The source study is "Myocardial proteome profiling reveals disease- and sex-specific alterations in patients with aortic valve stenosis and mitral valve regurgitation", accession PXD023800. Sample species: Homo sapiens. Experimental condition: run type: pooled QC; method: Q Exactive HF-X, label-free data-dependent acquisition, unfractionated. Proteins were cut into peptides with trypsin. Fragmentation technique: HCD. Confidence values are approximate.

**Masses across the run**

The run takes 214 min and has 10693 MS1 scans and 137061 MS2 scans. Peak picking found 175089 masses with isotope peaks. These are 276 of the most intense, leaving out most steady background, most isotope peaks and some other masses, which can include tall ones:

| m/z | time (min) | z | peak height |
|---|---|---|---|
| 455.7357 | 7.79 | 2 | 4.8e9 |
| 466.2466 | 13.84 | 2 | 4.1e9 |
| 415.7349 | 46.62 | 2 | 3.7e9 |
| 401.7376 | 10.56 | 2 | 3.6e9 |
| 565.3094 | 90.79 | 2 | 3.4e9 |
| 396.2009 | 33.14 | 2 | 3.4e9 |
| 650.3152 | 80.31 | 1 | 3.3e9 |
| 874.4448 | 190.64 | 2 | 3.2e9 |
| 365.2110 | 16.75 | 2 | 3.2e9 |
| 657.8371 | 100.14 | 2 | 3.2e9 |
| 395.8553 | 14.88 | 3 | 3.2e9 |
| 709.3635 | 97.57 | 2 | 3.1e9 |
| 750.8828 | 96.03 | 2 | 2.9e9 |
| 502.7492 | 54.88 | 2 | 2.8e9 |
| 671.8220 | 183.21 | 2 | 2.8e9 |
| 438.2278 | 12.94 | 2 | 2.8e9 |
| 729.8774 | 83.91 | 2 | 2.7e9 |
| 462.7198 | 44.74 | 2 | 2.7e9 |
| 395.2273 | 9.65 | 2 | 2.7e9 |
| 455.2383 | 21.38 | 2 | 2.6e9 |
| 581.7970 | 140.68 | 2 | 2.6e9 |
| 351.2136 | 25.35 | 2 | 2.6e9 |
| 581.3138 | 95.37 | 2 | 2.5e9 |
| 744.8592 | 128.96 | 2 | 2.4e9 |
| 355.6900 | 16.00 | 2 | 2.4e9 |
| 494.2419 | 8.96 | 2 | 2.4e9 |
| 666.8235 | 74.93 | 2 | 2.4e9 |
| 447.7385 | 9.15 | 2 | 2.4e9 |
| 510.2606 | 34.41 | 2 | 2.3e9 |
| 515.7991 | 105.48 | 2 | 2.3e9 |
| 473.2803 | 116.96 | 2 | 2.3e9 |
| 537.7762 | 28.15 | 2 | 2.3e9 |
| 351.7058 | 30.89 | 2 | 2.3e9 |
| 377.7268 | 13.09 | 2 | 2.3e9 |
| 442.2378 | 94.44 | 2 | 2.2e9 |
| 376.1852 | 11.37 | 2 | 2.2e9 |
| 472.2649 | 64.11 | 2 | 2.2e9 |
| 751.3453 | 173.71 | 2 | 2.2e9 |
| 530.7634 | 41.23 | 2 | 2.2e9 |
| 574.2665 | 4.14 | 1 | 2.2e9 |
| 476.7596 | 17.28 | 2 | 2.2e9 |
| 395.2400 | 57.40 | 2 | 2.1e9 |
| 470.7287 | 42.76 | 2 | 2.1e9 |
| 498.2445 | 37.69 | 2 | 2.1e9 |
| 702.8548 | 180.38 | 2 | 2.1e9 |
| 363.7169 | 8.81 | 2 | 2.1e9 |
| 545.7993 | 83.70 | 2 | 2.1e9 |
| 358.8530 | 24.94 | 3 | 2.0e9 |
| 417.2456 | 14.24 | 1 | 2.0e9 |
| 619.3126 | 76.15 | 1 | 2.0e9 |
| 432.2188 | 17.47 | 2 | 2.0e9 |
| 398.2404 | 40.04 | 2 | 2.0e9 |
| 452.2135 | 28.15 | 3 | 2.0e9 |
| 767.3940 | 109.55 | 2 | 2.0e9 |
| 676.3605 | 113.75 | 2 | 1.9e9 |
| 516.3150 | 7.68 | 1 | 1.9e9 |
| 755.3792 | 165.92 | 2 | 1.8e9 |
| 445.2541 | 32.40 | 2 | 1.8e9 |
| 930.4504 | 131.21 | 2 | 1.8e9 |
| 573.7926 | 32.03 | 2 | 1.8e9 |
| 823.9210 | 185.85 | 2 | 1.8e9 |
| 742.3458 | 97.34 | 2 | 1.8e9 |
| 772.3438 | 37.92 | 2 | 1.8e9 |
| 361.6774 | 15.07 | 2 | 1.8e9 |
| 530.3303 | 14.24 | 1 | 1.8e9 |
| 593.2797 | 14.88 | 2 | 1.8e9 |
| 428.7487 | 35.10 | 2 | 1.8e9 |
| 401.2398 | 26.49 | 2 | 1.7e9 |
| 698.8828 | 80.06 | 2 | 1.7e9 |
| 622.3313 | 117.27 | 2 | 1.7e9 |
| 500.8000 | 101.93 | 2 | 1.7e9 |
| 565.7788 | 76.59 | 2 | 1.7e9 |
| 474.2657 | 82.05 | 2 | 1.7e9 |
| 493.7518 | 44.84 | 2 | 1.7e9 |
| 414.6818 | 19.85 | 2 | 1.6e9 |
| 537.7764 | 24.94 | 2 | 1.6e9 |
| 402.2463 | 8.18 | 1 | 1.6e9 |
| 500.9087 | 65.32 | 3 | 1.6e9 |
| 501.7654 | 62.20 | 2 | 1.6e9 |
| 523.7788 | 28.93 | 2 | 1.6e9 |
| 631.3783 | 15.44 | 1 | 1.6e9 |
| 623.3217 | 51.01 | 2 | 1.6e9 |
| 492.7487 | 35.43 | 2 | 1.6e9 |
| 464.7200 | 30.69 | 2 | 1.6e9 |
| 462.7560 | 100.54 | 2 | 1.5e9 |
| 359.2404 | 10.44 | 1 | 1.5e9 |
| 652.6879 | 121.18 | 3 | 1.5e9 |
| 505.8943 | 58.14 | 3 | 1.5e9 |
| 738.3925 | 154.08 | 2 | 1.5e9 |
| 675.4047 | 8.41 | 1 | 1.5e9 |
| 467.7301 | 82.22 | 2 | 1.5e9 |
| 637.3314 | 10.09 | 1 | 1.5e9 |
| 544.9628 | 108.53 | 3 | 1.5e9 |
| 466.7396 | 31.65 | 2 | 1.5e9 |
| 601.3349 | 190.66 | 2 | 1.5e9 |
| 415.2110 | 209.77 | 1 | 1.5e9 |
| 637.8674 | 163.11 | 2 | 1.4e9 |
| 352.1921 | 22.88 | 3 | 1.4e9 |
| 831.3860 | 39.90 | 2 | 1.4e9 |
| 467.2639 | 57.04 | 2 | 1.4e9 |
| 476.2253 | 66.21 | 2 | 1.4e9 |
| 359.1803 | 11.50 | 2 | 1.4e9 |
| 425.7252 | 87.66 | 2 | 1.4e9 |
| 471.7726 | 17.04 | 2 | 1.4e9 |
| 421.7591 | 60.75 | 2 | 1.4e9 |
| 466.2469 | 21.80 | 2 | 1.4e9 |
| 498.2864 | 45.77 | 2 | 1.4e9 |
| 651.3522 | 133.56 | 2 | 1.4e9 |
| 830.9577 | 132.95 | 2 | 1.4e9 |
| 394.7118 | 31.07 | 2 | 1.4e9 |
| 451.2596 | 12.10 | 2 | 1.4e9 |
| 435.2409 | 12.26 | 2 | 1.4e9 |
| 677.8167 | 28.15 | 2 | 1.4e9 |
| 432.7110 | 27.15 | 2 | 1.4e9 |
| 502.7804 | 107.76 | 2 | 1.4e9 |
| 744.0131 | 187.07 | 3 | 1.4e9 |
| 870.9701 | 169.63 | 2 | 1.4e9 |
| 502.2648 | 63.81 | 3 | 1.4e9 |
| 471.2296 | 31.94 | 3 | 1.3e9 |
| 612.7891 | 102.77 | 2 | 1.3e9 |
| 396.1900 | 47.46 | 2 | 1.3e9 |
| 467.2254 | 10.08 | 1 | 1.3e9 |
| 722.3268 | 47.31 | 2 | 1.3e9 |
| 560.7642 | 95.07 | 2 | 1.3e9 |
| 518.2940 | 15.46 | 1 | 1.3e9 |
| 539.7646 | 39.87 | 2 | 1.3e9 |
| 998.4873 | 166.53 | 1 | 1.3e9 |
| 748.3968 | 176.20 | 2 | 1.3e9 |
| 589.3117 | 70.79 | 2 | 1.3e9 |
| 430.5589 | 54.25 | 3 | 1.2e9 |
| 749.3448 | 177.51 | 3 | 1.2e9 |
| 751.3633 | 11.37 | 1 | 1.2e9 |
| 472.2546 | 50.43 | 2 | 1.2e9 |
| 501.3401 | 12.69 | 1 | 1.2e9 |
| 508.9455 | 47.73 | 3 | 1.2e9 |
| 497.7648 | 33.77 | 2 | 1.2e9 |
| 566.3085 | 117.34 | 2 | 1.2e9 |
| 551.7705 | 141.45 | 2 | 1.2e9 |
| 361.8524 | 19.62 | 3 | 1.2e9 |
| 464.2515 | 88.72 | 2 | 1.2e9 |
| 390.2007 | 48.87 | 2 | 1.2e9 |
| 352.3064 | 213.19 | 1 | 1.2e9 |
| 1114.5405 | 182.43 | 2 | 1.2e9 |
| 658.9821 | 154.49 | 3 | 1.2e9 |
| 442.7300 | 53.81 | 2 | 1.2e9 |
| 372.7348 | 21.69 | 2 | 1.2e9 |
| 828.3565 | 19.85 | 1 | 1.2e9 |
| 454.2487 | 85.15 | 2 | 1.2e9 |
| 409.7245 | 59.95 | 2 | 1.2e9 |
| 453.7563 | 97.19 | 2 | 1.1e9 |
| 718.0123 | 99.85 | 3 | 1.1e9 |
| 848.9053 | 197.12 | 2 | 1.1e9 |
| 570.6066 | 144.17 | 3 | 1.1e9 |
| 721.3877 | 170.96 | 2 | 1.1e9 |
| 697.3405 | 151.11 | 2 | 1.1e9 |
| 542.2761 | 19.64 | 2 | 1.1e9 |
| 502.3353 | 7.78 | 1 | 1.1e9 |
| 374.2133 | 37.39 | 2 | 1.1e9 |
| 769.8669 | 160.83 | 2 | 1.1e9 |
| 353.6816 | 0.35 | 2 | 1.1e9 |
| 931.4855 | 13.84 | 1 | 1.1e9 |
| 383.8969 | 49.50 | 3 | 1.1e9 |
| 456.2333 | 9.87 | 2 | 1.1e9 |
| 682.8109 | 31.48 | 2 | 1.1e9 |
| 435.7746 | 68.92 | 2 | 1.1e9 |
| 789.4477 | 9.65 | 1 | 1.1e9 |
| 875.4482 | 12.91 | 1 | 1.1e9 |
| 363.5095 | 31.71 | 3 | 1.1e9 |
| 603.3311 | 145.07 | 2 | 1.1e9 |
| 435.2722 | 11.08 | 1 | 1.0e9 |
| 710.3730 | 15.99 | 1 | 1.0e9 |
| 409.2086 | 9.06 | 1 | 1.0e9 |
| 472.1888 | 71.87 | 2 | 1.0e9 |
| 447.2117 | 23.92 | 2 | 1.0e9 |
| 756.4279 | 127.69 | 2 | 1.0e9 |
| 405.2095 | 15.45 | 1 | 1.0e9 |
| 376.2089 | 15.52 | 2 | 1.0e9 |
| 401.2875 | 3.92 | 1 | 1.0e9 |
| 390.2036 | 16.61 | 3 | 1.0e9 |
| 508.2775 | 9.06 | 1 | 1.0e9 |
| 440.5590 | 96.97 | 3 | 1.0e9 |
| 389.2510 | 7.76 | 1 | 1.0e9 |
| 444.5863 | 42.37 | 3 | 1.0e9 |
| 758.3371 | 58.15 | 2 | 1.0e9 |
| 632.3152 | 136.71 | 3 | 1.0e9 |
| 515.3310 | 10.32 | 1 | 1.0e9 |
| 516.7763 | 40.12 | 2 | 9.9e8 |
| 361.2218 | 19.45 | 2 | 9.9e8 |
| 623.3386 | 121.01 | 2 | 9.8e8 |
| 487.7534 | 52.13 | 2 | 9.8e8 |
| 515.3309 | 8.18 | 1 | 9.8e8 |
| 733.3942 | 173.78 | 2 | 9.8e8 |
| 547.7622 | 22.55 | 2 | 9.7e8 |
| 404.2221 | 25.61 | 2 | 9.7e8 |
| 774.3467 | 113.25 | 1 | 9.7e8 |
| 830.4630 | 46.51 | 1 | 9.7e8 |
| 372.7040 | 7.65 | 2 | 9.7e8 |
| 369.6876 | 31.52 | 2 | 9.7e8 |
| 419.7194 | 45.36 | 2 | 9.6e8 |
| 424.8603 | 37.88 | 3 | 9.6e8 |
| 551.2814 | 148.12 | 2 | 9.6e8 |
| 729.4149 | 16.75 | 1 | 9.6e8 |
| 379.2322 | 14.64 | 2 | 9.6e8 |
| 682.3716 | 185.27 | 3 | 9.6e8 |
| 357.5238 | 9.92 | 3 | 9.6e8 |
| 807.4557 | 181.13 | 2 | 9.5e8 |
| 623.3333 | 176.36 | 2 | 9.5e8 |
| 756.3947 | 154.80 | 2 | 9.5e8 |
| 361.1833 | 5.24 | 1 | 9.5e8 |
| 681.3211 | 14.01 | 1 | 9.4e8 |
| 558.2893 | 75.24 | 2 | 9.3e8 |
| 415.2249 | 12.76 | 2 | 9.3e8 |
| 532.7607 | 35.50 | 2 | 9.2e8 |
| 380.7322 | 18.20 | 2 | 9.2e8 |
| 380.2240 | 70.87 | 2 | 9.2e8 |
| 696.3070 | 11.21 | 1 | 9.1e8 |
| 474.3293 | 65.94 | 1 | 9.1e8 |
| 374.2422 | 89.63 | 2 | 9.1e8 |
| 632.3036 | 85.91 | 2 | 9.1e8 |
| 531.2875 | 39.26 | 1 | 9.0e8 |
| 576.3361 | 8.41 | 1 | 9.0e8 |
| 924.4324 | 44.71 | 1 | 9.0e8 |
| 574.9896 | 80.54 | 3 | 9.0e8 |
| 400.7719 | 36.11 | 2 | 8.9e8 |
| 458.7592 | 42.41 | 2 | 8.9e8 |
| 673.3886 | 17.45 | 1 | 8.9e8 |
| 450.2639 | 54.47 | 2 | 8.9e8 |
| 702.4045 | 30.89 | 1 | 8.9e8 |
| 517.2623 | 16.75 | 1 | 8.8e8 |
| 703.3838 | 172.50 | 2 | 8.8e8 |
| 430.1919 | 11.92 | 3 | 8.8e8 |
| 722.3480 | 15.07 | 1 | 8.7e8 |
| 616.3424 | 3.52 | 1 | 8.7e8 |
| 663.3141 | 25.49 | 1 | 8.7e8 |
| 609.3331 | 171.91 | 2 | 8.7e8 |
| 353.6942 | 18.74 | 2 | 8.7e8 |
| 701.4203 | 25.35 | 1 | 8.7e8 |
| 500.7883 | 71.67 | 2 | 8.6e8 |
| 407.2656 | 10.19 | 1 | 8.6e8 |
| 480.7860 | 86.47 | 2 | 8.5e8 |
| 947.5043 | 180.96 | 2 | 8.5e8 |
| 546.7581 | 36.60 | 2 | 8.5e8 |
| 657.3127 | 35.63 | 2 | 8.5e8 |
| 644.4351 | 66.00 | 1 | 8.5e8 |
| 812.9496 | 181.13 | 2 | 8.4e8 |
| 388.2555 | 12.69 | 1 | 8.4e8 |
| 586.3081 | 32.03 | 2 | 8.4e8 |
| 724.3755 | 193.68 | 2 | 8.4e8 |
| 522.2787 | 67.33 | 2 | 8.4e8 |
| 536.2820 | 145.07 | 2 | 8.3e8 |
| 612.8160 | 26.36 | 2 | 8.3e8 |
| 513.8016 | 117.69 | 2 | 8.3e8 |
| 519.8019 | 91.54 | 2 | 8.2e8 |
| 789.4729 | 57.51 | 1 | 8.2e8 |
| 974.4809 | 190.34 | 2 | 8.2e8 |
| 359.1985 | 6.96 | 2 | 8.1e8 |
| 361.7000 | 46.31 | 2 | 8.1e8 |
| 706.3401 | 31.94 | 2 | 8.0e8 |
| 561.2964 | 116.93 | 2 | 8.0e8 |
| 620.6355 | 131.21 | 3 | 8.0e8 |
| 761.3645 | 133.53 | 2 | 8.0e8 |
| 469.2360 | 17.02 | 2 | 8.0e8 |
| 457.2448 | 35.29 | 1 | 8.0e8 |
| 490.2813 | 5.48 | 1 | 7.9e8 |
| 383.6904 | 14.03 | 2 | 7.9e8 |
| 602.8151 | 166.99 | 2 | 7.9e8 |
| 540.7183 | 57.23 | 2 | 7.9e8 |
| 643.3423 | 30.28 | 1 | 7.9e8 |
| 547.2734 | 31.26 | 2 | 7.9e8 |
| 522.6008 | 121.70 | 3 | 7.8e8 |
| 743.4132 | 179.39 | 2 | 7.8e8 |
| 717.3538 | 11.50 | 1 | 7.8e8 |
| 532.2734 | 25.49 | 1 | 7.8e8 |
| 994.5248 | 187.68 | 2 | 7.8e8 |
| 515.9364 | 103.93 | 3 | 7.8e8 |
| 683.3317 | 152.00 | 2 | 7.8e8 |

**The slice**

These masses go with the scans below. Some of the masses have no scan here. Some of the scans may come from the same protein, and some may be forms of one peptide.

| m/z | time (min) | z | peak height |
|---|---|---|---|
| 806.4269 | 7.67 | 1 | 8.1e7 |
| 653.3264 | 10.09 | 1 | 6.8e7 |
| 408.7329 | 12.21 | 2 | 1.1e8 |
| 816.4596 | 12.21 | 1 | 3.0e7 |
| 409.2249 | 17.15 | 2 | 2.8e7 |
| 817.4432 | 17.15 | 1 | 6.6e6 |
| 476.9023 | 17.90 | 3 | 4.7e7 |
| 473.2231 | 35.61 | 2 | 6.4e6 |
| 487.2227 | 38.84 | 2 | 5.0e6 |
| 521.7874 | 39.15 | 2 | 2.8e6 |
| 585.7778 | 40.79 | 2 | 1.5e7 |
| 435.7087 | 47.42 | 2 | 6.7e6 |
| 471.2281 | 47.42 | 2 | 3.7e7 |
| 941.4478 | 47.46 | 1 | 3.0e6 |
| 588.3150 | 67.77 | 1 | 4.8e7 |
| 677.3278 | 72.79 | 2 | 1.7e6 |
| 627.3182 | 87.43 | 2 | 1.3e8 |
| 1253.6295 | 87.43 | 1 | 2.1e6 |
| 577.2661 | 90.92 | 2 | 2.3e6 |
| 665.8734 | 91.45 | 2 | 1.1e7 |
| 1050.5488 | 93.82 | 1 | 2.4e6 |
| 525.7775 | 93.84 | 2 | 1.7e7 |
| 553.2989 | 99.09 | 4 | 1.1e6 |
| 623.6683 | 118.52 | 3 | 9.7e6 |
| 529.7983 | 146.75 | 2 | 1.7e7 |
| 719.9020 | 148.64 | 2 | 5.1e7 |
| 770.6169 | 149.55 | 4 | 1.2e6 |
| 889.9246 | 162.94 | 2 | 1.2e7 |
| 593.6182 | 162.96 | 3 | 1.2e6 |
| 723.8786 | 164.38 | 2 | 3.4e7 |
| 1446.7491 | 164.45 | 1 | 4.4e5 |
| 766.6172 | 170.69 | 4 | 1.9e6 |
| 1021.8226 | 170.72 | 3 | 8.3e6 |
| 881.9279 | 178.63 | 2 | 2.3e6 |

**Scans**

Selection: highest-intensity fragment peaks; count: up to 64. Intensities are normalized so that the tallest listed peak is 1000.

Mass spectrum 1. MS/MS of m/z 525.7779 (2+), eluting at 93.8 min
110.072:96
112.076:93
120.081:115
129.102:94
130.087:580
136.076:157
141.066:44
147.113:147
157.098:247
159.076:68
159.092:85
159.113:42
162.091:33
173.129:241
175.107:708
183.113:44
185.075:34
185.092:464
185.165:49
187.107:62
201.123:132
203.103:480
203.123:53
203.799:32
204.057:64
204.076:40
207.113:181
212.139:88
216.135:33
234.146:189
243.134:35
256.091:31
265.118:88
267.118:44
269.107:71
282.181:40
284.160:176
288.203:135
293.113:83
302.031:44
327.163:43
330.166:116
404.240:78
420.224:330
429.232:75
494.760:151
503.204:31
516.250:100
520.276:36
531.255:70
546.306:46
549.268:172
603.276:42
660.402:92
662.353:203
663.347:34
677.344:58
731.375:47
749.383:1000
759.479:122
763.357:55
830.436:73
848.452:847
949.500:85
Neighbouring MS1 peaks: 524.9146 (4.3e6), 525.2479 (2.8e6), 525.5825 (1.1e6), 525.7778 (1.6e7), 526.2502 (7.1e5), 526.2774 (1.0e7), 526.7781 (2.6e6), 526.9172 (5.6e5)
Identified fragments: 147.11 is y1, 234.15 is y2, 420.22 is y3, 549.27 is y4, 662.35 is y5, 749.38 is y6, 848.45 is y7, 949.50 is y8, 203.10 is b2, 129.10 is y1-18, 130.09 is y1-17, 216.14 is y2-18, 531.26 is y4-18, 731.38 is y6-18, 830.44 is y7-18, 185.09 is b2-18, 284.16 is b3-18, 175.11 is a2, 159.11 is int. VS-28, 173.13 is int. TV-28, 183.11 is int. TV-18, 187.11 is int. VS, 201.12 is int. TV, 243.13 is int. LE, 330.17 is int. SLE, 429.23 is int. VSLE, 159.09 is imm W
Best match: TTVSLEWSK (confidence 99%)
Source protein: Titin (TTN, Q8WZ42)

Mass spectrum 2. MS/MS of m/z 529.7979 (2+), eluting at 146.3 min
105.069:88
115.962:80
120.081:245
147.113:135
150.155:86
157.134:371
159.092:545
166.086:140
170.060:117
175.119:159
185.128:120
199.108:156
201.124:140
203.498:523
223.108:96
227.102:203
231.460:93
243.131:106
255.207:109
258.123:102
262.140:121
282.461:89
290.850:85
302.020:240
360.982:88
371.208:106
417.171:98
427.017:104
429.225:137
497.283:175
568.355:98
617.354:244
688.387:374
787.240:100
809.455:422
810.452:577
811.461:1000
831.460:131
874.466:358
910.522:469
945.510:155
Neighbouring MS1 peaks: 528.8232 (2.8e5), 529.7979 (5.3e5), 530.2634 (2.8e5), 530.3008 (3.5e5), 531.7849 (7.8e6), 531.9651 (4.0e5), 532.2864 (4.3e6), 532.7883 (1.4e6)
Identified fragments: 147.11 is y1, 262.14 is y2, 617.35 is y5, 688.39 is y6, 874.47 is y7, 945.51 is y8, 185.13 is b2, 371.21 is b3, 429.23 is y7-17^2, 157.13 is a2, 159.09 is imm W
Best match: LAWALIEDK (confidence 99%)
Source protein: Titin (TTN, Q8WZ42)

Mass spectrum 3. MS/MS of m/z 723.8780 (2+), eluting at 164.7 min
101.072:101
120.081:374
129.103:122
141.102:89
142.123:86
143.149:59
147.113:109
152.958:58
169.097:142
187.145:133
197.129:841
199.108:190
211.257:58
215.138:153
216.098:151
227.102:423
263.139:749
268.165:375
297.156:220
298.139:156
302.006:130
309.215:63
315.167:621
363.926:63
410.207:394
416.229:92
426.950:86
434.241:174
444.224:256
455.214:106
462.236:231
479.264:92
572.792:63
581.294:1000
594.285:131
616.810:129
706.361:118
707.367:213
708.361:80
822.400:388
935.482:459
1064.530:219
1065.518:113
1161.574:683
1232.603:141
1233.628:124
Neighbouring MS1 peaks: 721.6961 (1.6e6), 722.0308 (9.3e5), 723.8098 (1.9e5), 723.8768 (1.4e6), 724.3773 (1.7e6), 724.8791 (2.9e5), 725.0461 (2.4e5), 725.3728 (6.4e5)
Identified fragments: 147.11 is y1, 479.26 is y4, 594.29 is y5, 707.37 is y6, 822.40 is y7, 935.48 is y8, 1064.53 is y9, 1161.57 is y10, 581.29 is y10^2, 1232.60 is y11, 616.81 is y11^2, 215.14 is b2, 129.10 is y1-18, 462.24 is y4-17, 197.13 is b2-18, 268.17 is b3-18, 187.15 is a2, 141.10 is int. AP-28, 169.10 is int. AP, 199.11 is int. PE-28, 227.10 is int. PE, 298.14 is int. APE, 455.21 is int. PELD, 120.08 is imm F
Best match: LTAPELDIDANFK (confidence 99%)
Source protein: Titin (TTN, Q8WZ42)

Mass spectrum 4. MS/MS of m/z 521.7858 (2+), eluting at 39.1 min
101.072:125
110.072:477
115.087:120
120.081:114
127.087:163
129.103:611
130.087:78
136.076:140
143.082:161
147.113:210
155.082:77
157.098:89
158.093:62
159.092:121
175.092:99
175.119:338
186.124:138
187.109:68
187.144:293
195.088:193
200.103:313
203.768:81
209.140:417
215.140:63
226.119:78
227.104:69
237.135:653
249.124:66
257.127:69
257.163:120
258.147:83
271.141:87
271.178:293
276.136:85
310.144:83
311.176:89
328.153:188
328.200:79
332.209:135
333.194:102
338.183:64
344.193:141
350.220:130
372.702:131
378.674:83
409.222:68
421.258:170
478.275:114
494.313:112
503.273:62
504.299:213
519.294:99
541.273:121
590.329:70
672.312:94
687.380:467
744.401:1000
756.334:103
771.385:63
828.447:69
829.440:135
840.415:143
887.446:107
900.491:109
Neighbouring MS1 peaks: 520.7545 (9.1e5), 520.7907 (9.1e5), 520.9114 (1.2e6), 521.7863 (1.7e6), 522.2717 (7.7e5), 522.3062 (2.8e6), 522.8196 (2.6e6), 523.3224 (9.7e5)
Identified fragments: 175.12 is y1, 519.29 is y5, 590.33 is y6, 687.38 is y7, 344.19 is y7^2, 744.40 is y8, 372.70 is y8^2, 900.49 is y10, 143.08 is b2, 200.10 is b3, 158.09 is y1-17, 338.18 is b5-18, 115.09 is a2, 226.12 is int. GPA, 258.15 is int. SGI
Best match: AAGVGPASGISR (confidence 99%)
Source protein: Titin (TTN, Q8WZ42)

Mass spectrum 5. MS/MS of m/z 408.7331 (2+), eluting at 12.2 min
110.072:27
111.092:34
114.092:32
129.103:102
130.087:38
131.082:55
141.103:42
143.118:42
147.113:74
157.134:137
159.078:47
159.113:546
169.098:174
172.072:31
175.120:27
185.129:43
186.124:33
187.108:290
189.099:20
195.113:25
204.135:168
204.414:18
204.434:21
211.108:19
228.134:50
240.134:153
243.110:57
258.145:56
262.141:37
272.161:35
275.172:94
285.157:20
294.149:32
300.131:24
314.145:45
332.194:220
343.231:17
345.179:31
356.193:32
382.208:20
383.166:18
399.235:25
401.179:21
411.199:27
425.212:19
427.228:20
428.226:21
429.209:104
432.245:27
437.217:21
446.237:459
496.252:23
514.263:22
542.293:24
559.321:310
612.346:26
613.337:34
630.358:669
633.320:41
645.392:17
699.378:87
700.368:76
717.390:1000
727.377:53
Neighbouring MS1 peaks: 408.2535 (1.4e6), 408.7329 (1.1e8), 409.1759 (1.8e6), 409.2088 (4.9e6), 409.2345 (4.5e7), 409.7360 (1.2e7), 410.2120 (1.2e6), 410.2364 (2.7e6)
Identified fragments: 147.11 is y1, 204.14 is y2, 275.17 is y3, 332.19 is y4, 446.24 is y5, 559.32 is y6, 630.36 is y7, 717.39 is y8, 187.11 is b2, 258.15 is b3, 542.29 is b6, 613.34 is b7, 129.10 is y1-18, 130.09 is y1-17, 186.12 is y2-18, 429.21 is y5-17, 699.38 is y8-18, 700.37 is y8-17, 169.10 is b2-18, 240.13 is b3-18, 159.11 is a2, 131.08 is int. SA-28, 157.13 is int. AI-28, 159.08 is int. SA, 172.07 is int. NG, 185.13 is int. AI, 228.13 is int. IN, 243.11 is int. NGA, 272.16 is int. SAI, 285.16 is int. ING, 300.13 is int. NGAG, 356.19 is int. AING
Best match: VSAINGAGK (confidence 99%)
Source protein: Titin (TTN, Q8WZ42)

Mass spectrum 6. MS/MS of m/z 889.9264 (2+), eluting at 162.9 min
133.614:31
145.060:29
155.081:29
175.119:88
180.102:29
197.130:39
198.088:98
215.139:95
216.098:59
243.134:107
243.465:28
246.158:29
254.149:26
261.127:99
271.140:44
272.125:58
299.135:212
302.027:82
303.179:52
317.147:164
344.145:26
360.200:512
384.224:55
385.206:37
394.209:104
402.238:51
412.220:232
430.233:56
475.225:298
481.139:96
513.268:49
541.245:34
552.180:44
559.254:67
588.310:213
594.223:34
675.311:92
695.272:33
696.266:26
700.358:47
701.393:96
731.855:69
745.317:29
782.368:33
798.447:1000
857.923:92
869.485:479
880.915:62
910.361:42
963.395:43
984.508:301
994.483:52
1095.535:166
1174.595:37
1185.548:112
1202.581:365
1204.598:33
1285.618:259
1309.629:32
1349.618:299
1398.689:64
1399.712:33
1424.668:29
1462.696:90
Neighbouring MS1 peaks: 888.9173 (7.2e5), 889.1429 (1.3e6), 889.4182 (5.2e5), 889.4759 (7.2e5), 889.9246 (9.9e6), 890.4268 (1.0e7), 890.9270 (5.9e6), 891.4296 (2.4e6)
Identified fragments: 175.12 is y1, 246.16 is y2, 303.18 is y3, 360.20 is y4, 475.23 is y5, 588.31 is y6, 701.39 is y7, 798.45 is y8, 869.49 is y9, 984.51 is y10, 1202.58 is y11, 1349.62 is y12, 675.31 is y12^2, 1462.70 is y13, 731.86 is y13^2, 782.37 is y14^2, 145.06 is b2, 216.10 is b3, 317.15 is b4, 430.23 is b5, 910.36 is b8, 1185.55 is y11-17, 1285.62 is y12-64, 198.09 is b3-18, 299.14 is b4-18, 412.22 is b5-18, 513.27 is b6-64, 559.25 is b6-18, 963.40 is b9-18, 402.24 is a5, 857.92 is precursor-64^2, 880.92 is precursor-18^2, 197.13 is int. TL-18, 215.14 is int. TL, 261.13 is int. LM(ox), 481.14 is int. M(ox)W(diox)D, 552.18 is int. M(ox)W(diox)DA, 594.22 is int. LM(ox)W(diox)D
Best match: GSATLM(ox)W(diox)DAPLLDGGAR (confidence 90%)
Source protein: Titin (TTN, Q8WZ42)

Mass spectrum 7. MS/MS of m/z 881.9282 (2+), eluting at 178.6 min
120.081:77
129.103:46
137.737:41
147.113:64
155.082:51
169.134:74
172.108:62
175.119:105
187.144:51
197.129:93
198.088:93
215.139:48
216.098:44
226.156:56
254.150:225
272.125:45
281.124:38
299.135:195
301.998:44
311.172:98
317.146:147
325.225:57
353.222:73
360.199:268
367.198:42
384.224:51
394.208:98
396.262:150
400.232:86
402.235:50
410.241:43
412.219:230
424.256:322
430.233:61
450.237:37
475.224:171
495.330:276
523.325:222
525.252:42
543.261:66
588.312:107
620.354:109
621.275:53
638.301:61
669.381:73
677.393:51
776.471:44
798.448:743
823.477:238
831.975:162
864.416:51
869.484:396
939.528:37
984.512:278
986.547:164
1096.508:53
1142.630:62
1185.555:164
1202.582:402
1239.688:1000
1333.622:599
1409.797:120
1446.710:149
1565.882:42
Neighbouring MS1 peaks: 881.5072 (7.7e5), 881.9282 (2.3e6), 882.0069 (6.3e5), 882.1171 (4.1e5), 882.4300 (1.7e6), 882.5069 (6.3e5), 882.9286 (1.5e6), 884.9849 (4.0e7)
Relative to scan 6, this peptide measures about 16.00 Da lighter. Shared peaks include scan 6's y1, y4, y5, y6, y8, y9, y10 and y11. Shifted by that mass: scan 6's y12 to 1333.62, y13 to 1446.71.
Identified fragments: 175.12 is y1, 360.20 is y4, 475.22 is y5, 588.31 is y6, 798.45 is y8, 869.48 is y9, 984.51 is y10, 1202.58 is y11, 1333.62 is y12, 1446.71 is y13, 216.10 is b3, 317.15 is b4, 430.23 is b5, 1185.56 is y11-17, 198.09 is b3-18, 299.14 is b4-18, 412.22 is b5-18, 543.26 is b6-18, 402.24 is a5, 187.14 is int. TL-28, 197.13 is int. TL-18, 215.14 is int. TL
Best match: GSATLMW(diox)DAPLLDGGAR (confidence 90%)
Source protein: Titin (TTN, Q8WZ42)

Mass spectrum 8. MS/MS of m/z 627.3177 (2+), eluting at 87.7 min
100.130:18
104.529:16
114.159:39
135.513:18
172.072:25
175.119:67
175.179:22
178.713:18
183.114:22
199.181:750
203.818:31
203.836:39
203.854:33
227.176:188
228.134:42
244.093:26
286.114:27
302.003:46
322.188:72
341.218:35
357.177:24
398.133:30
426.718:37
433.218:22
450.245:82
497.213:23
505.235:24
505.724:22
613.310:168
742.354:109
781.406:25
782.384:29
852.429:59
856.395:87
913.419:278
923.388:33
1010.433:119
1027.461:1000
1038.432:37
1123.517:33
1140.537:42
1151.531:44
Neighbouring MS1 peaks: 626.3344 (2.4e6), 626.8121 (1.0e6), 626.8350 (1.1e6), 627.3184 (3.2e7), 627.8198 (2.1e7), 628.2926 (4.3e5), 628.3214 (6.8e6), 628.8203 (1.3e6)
Identified fragments: 175.12 is y1, 322.19 is y2, 450.25 is y3, 613.31 is y4, 742.35 is y5, 856.40 is y6, 913.42 is y7, 1027.46 is y8, 1140.54 is y9, 227.18 is b2, 341.22 is b3, 433.22 is y3-17, 1010.43 is y8-17, 505.72 is y8-17^2, 1123.52 is y9-17, 199.18 is a2, 172.07 is int. NG, 228.13 is int. IN, 244.09 is int. NE, 286.11 is int. NGN
Best match: LINGNEYQFR (confidence 99%)
Source protein: Titin (TTN, Q8WZ42)

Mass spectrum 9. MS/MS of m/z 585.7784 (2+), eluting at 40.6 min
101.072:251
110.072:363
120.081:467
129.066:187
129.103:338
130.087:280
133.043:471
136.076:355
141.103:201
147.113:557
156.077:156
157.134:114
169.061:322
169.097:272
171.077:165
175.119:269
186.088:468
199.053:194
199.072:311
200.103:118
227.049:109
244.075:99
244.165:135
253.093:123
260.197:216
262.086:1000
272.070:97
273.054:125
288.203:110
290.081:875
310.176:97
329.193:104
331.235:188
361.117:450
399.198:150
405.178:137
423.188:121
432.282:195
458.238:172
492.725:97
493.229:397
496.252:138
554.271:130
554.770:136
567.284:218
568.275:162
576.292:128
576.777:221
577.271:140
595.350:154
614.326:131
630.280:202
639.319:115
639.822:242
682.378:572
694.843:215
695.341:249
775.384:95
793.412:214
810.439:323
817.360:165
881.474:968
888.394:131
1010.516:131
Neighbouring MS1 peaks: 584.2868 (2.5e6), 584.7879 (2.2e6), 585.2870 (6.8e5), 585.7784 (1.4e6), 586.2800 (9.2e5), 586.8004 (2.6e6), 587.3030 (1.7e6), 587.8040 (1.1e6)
Identified fragments: 147.11 is y1, 260.20 is y2, 331.24 is y3, 432.28 is y4, 595.35 is y5, 682.38 is y6, 810.44 is y7, 881.47 is y8, 1010.52 is y9, 290.08 is b2, 361.12 is b3, 129.10 is y1-18, 130.09 is y1-17, 793.41 is y7-17, 272.07 is b2-18, 133.04 is a1, 262.09 is a2, 576.78 is precursor-18^2, 200.10 is int. AQ, 423.19 is int. SYTA, 101.07 is imm Q, 136.08 is imm Y
Best match: C(cam)EAQSYTAIK (confidence 99%)
Source protein: Titin (TTN, Q8WZ42)

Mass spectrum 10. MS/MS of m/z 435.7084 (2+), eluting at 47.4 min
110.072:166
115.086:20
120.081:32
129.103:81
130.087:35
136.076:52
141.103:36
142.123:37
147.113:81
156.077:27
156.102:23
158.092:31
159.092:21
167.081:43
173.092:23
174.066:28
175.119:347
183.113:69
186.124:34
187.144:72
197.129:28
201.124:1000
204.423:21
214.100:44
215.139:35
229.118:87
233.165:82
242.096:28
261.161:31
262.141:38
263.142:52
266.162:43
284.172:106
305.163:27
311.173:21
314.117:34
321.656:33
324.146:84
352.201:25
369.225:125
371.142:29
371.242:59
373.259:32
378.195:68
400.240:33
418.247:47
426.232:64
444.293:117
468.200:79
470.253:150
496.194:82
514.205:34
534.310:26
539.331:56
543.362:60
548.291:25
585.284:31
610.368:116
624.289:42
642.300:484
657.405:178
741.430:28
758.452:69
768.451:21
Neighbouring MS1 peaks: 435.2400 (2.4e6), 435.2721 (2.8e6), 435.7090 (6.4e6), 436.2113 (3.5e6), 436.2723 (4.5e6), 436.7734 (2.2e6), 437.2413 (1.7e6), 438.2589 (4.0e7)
Identified fragments: 147.11 is y1, 284.17 is y2, 470.25 is y3, 585.28 is y4, 642.30 is y5, 321.66 is y5^2, 378.20 is y6^2, 229.12 is b2, 129.10 is y1-18, 130.09 is y1-17, 266.16 is y2-18, 624.29 is y5-18, 201.12 is a2, 324.15 is int. WH, 496.19 is int. GDWH, 110.07 is imm H, 159.09 is imm W
Best match: DLGDWHK (confidence 99%)
Source protein: Titin (TTN, Q8WZ42)

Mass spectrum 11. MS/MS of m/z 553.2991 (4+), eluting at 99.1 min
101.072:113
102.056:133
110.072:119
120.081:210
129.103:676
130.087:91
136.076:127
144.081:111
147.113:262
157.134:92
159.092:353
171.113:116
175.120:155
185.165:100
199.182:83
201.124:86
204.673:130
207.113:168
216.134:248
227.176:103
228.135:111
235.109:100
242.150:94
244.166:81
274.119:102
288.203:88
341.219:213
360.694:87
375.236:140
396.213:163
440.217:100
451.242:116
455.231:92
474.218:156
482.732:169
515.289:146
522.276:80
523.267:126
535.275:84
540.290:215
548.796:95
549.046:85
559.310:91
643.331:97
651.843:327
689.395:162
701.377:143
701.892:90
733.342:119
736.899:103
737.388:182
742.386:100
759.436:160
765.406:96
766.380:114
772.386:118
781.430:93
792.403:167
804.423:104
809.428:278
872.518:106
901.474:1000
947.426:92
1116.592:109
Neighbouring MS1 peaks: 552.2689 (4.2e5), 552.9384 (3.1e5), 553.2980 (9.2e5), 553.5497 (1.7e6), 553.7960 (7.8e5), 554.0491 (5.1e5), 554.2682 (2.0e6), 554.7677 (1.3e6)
Identified fragments: 175.12 is y1, 288.20 is y2, 375.24 is y3, 689.40 is y6, 804.42 is y7, 901.47 is y8, 451.24 is y8^2, 515.29 is y9^2, 651.84 is y11^2, 701.38 is y12^2, 736.90 is y13^2, 540.29 is b5, 809.43 is b8, 643.33 is y11-17^2, 522.28 is b5-18, 523.27 is b5-17, 360.69 is b7-18^2, 792.40 is b8-17, 396.21 is b8-18^2, 101.07 is a1, 781.43 is a8, 548.80 is precursor-18^4, 549.05 is precursor-17^4, 171.11 is int. AV, 201.12 is int. LS, 216.13 is int. SK, 228.14 is int. NL, 274.12 is int. WS, 159.09 is imm W
Best match: QGRPTPTAVWSKPDSNLSLR (confidence 99%)
Source protein: Titin (TTN, Q8WZ42)

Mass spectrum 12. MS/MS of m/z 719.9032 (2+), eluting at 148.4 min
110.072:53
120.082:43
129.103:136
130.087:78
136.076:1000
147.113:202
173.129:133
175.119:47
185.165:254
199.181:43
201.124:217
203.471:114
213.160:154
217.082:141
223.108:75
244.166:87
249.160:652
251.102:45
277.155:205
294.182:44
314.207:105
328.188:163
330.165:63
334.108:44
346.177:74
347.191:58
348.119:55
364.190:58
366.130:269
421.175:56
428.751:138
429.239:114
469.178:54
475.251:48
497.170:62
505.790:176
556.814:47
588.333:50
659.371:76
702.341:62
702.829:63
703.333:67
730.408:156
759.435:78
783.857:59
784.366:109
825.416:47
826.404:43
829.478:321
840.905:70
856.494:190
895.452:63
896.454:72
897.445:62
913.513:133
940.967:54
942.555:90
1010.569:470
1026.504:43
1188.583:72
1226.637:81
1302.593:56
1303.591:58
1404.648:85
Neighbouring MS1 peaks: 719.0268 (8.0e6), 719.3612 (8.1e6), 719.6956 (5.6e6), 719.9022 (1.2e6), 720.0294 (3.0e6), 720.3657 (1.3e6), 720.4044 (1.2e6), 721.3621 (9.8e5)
Identified fragments: 147.11 is y1, 294.18 is y2, 759.44 is y7, 856.49 is y8, 428.75 is y8^2, 913.51 is y9, 1010.57 is y10, 505.79 is y10^2, 1226.64 is y12, 213.16 is b2, 328.19 is b3, 429.24 is b4, 129.10 is y1-18, 130.09 is y1-17, 277.16 is y2-17, 185.17 is a2, 330.17 is int. LDT, 120.08 is imm F
Best match: VLDTPGPPGPITFK (confidence 99%)
Source protein: Titin (TTN, Q8WZ42)
Likely co-fragmented peptide: YSDMIVAAIQAEK, charge 2, m/z 719.87; its peaks: 251.10 is b2, 347.19 is y3, 366.13 is b3, 475.25 is y4, 497.17 is b4, 588.33 is y5, 659.37 is y6, 730.41 is y7, 829.48 is y8

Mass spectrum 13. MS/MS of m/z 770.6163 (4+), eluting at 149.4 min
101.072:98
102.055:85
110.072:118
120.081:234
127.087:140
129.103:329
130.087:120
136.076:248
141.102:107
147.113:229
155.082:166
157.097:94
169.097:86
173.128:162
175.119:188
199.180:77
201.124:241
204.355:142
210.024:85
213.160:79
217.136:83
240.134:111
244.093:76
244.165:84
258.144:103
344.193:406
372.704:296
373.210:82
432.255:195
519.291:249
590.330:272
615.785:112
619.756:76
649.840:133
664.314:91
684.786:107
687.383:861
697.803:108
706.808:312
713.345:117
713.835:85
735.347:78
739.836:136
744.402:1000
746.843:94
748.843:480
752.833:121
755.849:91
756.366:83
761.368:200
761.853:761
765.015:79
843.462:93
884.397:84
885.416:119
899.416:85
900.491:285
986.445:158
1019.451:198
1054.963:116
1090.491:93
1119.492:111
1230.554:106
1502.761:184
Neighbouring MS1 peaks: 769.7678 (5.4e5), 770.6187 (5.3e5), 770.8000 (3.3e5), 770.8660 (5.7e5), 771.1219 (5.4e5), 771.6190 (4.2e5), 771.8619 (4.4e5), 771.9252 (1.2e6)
Compared with scan 4, this peptide measures about 2036.88 Da heavier. The peaks in common include that scan's y1, y5, y6, y7, y7^2, y8, y8^2 and y10.
Identified fragments: 175.12 is y1, 432.26 is y4, 519.29 is y5, 590.33 is y6, 687.38 is y7, 344.19 is y7^2, 744.40 is y8, 372.70 is y8^2, 843.46 is y9, 900.49 is y10, 201.12 is b2, 258.14 is b3, 1019.45 is b18^2, 1054.96 is b19^2, 1090.49 is b20^2, 240.13 is b3-18, 884.40 is b9-17, 173.13 is a2, 127.09 is int. GP-28, 129.10 is int. GV-28, 141.10 is int. PA-28, 155.08 is int. GP, 157.10 is int. GV, 169.10 is int. PA, 244.09 is int. NE, 373.21 is int. TGLT, 102.06 is imm E, 110.07 is imm H, 120.08 is imm F, 136.08 is imm Y
Best match: VTGLTEGNEYEFHVM(ox)AENAAGVGPASGISR (confidence 90%)
Source protein: Titin (TTN, Q8WZ42)

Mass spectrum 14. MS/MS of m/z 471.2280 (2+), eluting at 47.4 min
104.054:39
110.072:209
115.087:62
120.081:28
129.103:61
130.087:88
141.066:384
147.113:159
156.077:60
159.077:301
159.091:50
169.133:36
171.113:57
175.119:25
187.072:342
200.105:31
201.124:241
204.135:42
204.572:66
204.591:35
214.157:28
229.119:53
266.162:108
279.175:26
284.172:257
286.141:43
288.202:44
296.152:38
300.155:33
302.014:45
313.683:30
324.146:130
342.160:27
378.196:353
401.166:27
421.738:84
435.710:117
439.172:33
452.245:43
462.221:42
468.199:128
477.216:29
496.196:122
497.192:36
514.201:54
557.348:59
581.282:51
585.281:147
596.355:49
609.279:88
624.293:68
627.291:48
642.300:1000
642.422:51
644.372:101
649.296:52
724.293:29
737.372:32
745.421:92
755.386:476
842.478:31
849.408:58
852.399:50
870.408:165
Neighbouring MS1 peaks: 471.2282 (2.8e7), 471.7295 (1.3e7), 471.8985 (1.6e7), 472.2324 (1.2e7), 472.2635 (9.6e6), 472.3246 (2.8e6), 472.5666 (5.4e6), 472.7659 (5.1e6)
Against scan 10, this peptide measures about 71.04 Da heavier. The two peak together, so the shorter may have broken off the longer in the ion source. Recurring here: scan 10's y1, y2, y4, y5 and y6^2. Moved by the same mass: that scan's b2 to 300.16 (b3 here).
Identified fragments: 147.11 is y1, 284.17 is y2, 585.28 is y4, 642.30 is y5, 755.39 is y6, 378.20 is y6^2, 870.41 is y7, 435.71 is y7^2, 187.07 is b2, 300.16 is b3, 129.10 is y1-18, 130.09 is y1-17, 266.16 is y2-18, 624.29 is y5-18, 737.37 is y6-18, 852.40 is y7-18, 159.08 is a2, 462.22 is precursor-18^2, 171.11 is int. LG, 201.12 is int. DL-28, 229.12 is int. DL, 286.14 is int. DLG, 296.15 is int. WH-28, 324.15 is int. WH, 401.17 is int. DLGD, 439.17 is int. DWH, 496.20 is int. GDWH, 110.07 is imm H, 159.09 is imm W
Best match: ADLGDWHK (confidence 99%)
Source protein: Titin (TTN, Q8WZ42)

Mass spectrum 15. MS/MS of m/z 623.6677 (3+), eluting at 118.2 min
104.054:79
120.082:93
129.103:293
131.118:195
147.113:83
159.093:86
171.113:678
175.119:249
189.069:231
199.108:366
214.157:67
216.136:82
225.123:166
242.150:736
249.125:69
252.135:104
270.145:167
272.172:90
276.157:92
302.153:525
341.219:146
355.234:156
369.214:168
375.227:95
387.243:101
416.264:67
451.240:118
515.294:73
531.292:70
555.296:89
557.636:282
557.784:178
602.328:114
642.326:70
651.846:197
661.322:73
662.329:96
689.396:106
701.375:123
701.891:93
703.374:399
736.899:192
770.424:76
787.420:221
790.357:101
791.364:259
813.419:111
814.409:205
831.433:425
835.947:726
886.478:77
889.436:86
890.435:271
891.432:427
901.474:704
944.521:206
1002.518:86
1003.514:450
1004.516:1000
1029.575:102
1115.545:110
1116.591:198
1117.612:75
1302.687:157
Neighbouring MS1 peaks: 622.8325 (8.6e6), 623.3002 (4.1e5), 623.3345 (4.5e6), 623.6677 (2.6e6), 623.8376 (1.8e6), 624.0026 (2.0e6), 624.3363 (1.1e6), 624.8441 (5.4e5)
Compared with scan 11, the neutral mass is about 341.19 Da lighter. Shared peaks include scan 11's y1, y6, y8, y8^2, y9^2, y11^2, y12^2 and y13^2. Moved by the same mass: scan 11's b5 to 199.11 (b2 here).
Identified fragments: 175.12 is y1, 689.40 is y6, 901.47 is y8, 451.24 is y8^2, 1029.58 is y9, 515.29 is y9^2, 1116.59 is y10, 1302.69 is y11, 651.85 is y11^2, 701.38 is y12^2, 736.90 is y13^2, 787.42 is y14^2, 835.95 is y15^2, 557.64 is y15^3, 886.48 is y16^2, 199.11 is b2, 171.11 is a2, 252.14 is int. PTA-18, 270.15 is int. PTA, 369.21 is int. PTAV, 555.30 is int. PTAVW, 642.33 is int. PTAVWS, 159.09 is imm W
Best match: PTPTAVWSKPDSNLSLR (confidence 99%)
Source protein: Titin (TTN, Q8WZ42)

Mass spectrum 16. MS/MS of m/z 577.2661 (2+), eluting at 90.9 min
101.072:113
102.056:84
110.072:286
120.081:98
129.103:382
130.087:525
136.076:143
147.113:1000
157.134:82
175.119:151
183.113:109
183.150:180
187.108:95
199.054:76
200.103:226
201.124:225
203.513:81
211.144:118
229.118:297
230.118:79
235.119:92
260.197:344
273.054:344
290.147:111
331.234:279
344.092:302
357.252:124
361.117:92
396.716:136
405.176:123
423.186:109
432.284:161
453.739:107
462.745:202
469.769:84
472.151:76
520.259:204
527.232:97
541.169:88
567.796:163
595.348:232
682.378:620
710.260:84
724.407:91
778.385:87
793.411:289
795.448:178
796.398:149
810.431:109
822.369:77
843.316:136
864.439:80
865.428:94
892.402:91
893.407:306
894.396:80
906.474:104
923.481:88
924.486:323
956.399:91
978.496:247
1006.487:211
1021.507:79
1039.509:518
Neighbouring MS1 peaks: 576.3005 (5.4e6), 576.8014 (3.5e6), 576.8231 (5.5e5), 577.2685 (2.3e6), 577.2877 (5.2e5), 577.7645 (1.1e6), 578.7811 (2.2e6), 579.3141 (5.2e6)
Relative to scan 9, the neutral mass is about 17.02 Da lighter. Shared peaks include scan 9's y1, y2, y3, y4, y5, y6 and y7. Moved by the same mass: scan 9's b2 to 273.05, b3 to 344.09.
Identified fragments: 147.11 is y1, 260.20 is y2, 331.23 is y3, 432.28 is y4, 595.35 is y5, 682.38 is y6, 810.43 is y7, 273.05 is b2, 344.09 is b3, 472.15 is b4, 129.10 is y1-18, 130.09 is y1-17, 793.41 is y7-17, 396.72 is y7-18^2, 864.44 is y8-17, 541.17 is b5-18, 423.19 is int. SYTA, 101.07 is imm Q, 102.06 is imm E, 136.08 is imm Y
Best match: C(pyrocam)EAQSYTAIK (confidence 75%)
Source protein: Titin (TTN, Q8WZ42), if the peptide is right

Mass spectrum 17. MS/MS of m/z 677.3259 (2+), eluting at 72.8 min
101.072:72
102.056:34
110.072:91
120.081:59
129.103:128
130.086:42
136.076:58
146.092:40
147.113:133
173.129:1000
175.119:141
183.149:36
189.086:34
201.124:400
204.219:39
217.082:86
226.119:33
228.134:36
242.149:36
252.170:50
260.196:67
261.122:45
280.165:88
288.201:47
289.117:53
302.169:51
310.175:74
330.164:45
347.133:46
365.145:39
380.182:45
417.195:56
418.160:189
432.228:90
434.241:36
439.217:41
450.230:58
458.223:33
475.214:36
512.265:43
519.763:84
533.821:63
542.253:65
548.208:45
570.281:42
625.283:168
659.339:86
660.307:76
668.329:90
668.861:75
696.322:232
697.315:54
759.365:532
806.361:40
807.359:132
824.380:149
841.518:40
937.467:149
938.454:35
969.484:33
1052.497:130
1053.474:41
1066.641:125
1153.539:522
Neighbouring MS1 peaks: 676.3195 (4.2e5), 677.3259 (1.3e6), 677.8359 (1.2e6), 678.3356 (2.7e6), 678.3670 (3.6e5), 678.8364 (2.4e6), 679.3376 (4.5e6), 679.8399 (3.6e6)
Identified fragments: 147.11 is y1, 310.18 is y2, 439.22 is y3, 625.28 is y5, 696.32 is y6, 824.38 is y7, 937.47 is y8, 1052.50 is y9, 1153.54 is y10, 201.12 is b2, 302.17 is b3, 417.20 is b4, 129.10 is y1-18, 130.09 is y1-17, 806.36 is y7-18, 807.36 is y7-17, 512.27 is b5-18, 173.13 is a2, 668.33 is precursor-18^2, 189.09 is int. TD-28, 217.08 is int. TD, 242.15 is int. LQ, 330.16 is int. TDL, 458.22 is int. TDLQ, 101.07 is imm Q, 102.06 is imm E, 136.08 is imm Y
Best match: TVTDLQAGEEYK (confidence 90%)
Source protein: Titin (TTN, Q8WZ42)

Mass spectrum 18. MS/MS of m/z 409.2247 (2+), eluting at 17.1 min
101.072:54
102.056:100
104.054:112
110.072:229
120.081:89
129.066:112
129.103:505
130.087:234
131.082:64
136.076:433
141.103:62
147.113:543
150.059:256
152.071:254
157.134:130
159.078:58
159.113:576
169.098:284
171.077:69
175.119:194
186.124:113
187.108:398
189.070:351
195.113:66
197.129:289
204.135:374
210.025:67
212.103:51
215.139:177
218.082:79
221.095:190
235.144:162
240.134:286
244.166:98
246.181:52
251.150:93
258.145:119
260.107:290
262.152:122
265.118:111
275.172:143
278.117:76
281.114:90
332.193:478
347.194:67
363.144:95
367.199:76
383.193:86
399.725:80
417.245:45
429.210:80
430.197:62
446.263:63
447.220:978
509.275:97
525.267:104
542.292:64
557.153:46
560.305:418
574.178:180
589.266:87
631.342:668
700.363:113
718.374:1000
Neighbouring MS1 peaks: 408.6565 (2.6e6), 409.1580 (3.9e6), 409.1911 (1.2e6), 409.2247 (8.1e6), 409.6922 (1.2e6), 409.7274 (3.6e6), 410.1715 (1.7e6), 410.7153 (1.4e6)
Against scan 5, the neutral mass is about 0.98 Da heavier. The peaks in common include that scan's b2, b3, y1, y2, y3 and y4. Shifted by that mass: that scan's y5 to 447.22, y6 to 560.31, y7 to 631.34, y8 to 718.37.
Identified fragments: 147.11 is y1, 204.14 is y2, 275.17 is y3, 332.19 is y4, 447.22 is y5, 560.31 is y6, 631.34 is y7, 718.37 is y8, 187.11 is b2, 258.15 is b3, 129.10 is y1-18, 130.09 is y1-17, 186.12 is y2-18, 430.20 is y5-17, 700.36 is y8-18, 169.10 is b2-18, 240.13 is b3-18, 525.27 is b6-18, 159.11 is a2, 101.07 is int. GA-28, 129.07 is int. GA, 131.08 is int. SA-28, 159.08 is int. SA
Best match: VSAIN(deam)GAGK (confidence 99%)
Source protein: Titin (TTN, Q8WZ42)

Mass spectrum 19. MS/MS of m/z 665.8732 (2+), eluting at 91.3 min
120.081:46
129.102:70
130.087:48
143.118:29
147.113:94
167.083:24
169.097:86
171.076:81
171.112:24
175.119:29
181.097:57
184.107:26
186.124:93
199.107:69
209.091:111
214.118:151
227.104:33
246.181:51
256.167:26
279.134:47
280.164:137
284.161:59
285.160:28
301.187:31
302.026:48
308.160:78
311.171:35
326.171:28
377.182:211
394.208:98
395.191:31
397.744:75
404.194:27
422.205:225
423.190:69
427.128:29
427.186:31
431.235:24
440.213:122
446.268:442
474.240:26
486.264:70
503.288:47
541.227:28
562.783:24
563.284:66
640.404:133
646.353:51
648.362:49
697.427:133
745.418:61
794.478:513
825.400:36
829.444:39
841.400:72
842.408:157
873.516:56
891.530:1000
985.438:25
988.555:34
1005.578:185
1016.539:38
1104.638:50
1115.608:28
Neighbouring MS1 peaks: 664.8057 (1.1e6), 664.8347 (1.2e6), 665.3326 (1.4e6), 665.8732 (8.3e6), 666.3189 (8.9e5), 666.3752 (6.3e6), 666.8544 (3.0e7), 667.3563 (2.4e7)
Identified fragments: 147.11 is y1, 246.18 is y2, 640.40 is y6, 697.43 is y7, 794.48 is y8, 397.74 is y8^2, 891.53 is y9, 446.27 is y9^2, 1005.58 is y10, 503.29 is y10^2, 1104.64 is y11, 227.10 is b2, 326.17 is b3, 440.21 is b4, 129.10 is y1-18, 130.09 is y1-17, 873.52 is y9-18, 988.56 is y10-17, 209.09 is b2-18, 308.16 is b3-18, 422.21 is b4-18, 423.19 is b4-17, 199.11 is a2, 186.12 is int. VN-28, 214.12 is int. VN, 311.17 is int. PVN
Best match: EPVNPPGPPTVVK (confidence 99%)
Source protein: Titin (TTN, Q8WZ42)

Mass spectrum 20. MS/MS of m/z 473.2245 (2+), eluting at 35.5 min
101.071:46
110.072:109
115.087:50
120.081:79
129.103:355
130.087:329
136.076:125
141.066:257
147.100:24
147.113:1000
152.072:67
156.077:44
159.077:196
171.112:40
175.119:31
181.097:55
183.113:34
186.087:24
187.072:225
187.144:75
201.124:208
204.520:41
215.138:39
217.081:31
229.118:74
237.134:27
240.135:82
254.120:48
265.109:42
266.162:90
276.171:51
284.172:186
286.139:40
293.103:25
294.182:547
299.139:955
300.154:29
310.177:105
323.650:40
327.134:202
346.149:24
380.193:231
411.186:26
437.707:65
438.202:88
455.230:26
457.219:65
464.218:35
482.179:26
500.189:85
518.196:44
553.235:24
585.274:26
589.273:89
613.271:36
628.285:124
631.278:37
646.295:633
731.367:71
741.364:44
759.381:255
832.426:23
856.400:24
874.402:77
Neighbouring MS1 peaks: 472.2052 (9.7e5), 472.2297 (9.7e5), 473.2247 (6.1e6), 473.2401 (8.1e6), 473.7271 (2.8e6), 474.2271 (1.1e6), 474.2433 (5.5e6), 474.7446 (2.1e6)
Against scan 14, the neutral mass is about 3.99 Da heavier. The peaks in common include scan 14's b2, b3, y1 and y2. Moved by the same mass, divided by the ion's charge: that scan's y4 to 589.27, y5 to 646.30, y6 to 759.38, y6^2 to 380.19, y7 to 874.40.
Identified fragments: 147.11 is y1, 284.17 is y2, 589.27 is y4, 646.30 is y5, 323.65 is y5^2, 759.38 is y6, 380.19 is y6^2, 874.40 is y7, 437.71 is y7^2, 187.07 is b2, 300.15 is b3, 129.10 is y1-18, 130.09 is y1-17, 266.16 is y2-18, 457.22 is y3-17, 286.14 is y4-18^2, 628.29 is y5-18, 741.36 is y6-18, 856.40 is y7-18, 159.08 is a2, 464.22 is precursor-18^2, 171.11 is int. LG, 201.12 is int. DL-28, 229.12 is int. DL, 500.19 is int. GDW(kyn)H, 110.07 is imm H
Best match: ADLGDW(kyn)HK (confidence 90%)
Source protein: Titin (TTN, Q8WZ42)

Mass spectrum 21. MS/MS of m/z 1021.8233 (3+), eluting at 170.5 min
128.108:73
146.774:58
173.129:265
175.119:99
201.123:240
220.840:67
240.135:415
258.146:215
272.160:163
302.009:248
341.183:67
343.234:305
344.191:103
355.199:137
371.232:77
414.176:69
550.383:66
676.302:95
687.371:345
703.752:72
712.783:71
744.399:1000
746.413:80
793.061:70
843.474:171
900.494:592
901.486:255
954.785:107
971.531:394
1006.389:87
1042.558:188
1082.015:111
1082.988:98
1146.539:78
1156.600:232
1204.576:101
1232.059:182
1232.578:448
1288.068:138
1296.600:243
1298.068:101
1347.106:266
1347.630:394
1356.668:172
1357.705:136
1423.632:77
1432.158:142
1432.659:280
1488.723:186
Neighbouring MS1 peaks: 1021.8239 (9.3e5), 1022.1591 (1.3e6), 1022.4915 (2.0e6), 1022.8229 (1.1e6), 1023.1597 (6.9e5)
Against scan 13, this peptide measures about 15.99 Da lighter. Shared peaks include that scan's b2, b3, y1, y7, y7^2, y8, y9 and y10.
Identified fragments: 175.12 is y1, 687.37 is y7, 344.19 is y7^2, 744.40 is y8, 843.47 is y9, 900.49 is y10, 971.53 is y11, 1042.56 is y12, 1156.60 is y13, 1356.67 is y15, 1082.02 is y21^2, 1146.54 is y22^2, 1232.06 is y24^2, 1296.60 is y25^2, 1347.11 is y26^2, 1432.16 is y28^2, 201.12 is b2, 258.15 is b3, 371.23 is b4, 1288.07 is y25-17^2, 1423.63 is y28-17^2, 240.14 is b3-18, 173.13 is a2, 343.23 is a4, 272.16 is int. TGL, 414.18 is int. EFH, 1432.66 is y28^2 13C
Best match: VTGLTEGNEYEFHVMAENAAGVGPASGISR (confidence 99%)
Source protein: Titin (TTN, Q8WZ42)

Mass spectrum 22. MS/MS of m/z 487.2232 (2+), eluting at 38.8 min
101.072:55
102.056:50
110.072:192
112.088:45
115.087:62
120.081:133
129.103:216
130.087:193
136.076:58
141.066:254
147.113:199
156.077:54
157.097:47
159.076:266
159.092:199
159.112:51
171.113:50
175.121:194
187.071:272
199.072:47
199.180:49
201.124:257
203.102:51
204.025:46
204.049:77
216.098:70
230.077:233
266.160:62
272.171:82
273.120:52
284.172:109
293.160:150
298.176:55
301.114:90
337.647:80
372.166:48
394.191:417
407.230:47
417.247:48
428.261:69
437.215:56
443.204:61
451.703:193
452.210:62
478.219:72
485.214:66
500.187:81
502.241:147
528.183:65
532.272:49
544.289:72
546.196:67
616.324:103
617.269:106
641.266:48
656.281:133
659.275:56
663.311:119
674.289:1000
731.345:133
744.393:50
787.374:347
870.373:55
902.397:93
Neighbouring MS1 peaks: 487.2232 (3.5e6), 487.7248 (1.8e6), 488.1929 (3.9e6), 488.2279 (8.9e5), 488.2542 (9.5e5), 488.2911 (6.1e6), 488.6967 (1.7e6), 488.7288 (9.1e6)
Relative to scan 14, the neutral mass is about 31.99 Da heavier. The peaks in common include scan 14's b2, y1 and y2. Moved by the same mass, divided by the ion's charge: that scan's y4 to 617.27, y5 to 674.29, y6 to 787.37, y6^2 to 394.19, y7 to 902.40.
Identified fragments: 147.11 is y1, 284.17 is y2, 502.24 is y3, 617.27 is y4, 674.29 is y5, 337.65 is y5^2, 787.37 is y6, 394.19 is y6^2, 902.40 is y7, 451.70 is y7^2, 187.07 is b2, 129.10 is y1-18, 130.09 is y1-17, 266.16 is y2-18, 485.21 is y3-17, 656.28 is y5-18, 159.08 is a2, 478.22 is precursor-18^2, 171.11 is int. LG, 528.18 is int. GDW(diox)H, 110.07 is imm H, 159.09 is imm W
Best match: ADLGDW(diox)HK (confidence 90%)
Source protein: Titin (TTN, Q8WZ42)

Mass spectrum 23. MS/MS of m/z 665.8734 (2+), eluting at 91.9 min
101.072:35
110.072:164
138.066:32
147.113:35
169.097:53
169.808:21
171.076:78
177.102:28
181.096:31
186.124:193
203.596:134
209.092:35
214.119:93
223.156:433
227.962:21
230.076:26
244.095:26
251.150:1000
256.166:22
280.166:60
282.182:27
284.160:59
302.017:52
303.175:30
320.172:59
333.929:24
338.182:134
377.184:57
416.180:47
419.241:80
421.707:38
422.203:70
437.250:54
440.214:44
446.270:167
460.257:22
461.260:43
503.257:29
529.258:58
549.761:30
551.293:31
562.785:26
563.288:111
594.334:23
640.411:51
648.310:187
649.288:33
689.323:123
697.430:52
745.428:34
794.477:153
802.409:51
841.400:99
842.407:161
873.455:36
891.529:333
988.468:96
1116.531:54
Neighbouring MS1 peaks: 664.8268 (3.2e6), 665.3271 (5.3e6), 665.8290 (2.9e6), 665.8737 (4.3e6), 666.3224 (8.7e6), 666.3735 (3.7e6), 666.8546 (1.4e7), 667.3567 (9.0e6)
Same precursor as scan 19. Recurring here: that scan's b4, y1, y6, y7, y8, y9 and y9^2.
Identified fragments: 147.11 is y1, 640.41 is y6, 697.43 is y7, 794.48 is y8, 891.53 is y9, 446.27 is y9^2, 440.21 is b4, 209.09 is b2-18, 422.20 is b4-18
Best match: EPVNPPGPPTVVK (confidence 90%)
Source protein: Titin (TTN, Q8WZ42)

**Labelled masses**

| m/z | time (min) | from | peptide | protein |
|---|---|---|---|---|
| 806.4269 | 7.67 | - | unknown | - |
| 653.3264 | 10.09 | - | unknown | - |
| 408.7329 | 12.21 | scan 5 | VSAINGAGK | TTN |
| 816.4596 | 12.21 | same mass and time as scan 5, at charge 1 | VSAINGAGK | TTN |
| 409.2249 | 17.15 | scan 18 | VSAIN(deam)GAGK | TTN |
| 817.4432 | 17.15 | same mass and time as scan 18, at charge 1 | VSAIN(deam)GAGK | TTN |
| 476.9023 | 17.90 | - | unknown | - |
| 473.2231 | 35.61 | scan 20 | ADLGDW(kyn)HK | TTN |
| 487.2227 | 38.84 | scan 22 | ADLGDW(diox)HK | TTN |
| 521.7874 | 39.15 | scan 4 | AAGVGPASGISR | TTN |
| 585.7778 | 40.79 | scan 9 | C(cam)EAQSYTAIK | TTN |
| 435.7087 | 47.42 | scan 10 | DLGDWHK | TTN |
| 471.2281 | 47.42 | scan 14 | ADLGDWHK | TTN |
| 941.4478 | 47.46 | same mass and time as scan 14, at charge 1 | ADLGDWHK | TTN |
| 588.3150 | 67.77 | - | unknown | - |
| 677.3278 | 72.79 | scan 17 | TVTDLQAGEEYK | TTN |
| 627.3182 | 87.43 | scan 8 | LINGNEYQFR | TTN |
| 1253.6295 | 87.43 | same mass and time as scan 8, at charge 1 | LINGNEYQFR | TTN |
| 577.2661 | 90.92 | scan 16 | C(pyrocam)EAQSYTAIK (uncertain) | TTN, if the peptide is right |
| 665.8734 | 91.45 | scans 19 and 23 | EPVNPPGPPTVVK | TTN |
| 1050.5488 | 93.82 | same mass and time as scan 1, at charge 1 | TTVSLEWSK | TTN |
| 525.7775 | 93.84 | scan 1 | TTVSLEWSK | TTN |
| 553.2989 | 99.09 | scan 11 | QGRPTPTAVWSKPDSNLSLR | TTN |
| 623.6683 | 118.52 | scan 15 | PTPTAVWSKPDSNLSLR | TTN |
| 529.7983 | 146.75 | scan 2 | LAWALIEDK | TTN |
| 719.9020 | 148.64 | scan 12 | VLDTPGPPGPITFK | TTN |
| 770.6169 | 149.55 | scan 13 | VTGLTEGNEYEFHVM(ox)AENAAGVGPASGISR | TTN |
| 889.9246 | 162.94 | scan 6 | GSATLM(ox)W(diox)DAPLLDGGAR | TTN |
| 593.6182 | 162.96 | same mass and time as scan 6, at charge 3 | GSATLM(ox)W(diox)DAPLLDGGAR | TTN |
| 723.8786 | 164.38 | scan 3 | LTAPELDIDANFK | TTN |
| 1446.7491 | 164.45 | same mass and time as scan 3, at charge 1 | LTAPELDIDANFK | TTN |
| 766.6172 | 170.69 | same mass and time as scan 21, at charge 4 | VTGLTEGNEYEFHVMAENAAGVGPASGISR | TTN |
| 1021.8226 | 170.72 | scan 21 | VTGLTEGNEYEFHVMAENAAGVGPASGISR | TTN |
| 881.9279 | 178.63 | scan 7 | GSATLMW(diox)DAPLLDGGAR | TTN |

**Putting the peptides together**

- Scans 1, 2, 3, 4, 5, 6, 7, 8, 9, 10, 11, 12, 13, 14, 15, 17, 18, 19, 20, 21, 22 and 23: 16 peptides of Titin (TTN, Q8WZ42). These scans cover residues 29024-29052, 29141-29170, 29176-29188, 29195-29203, 29222-29229, 29241-29252, 29255-29263, 29279-29291, 29309-29328, 29372-29385 and 29390-29406 of its 34350 residues. Scan 16 may belong here too.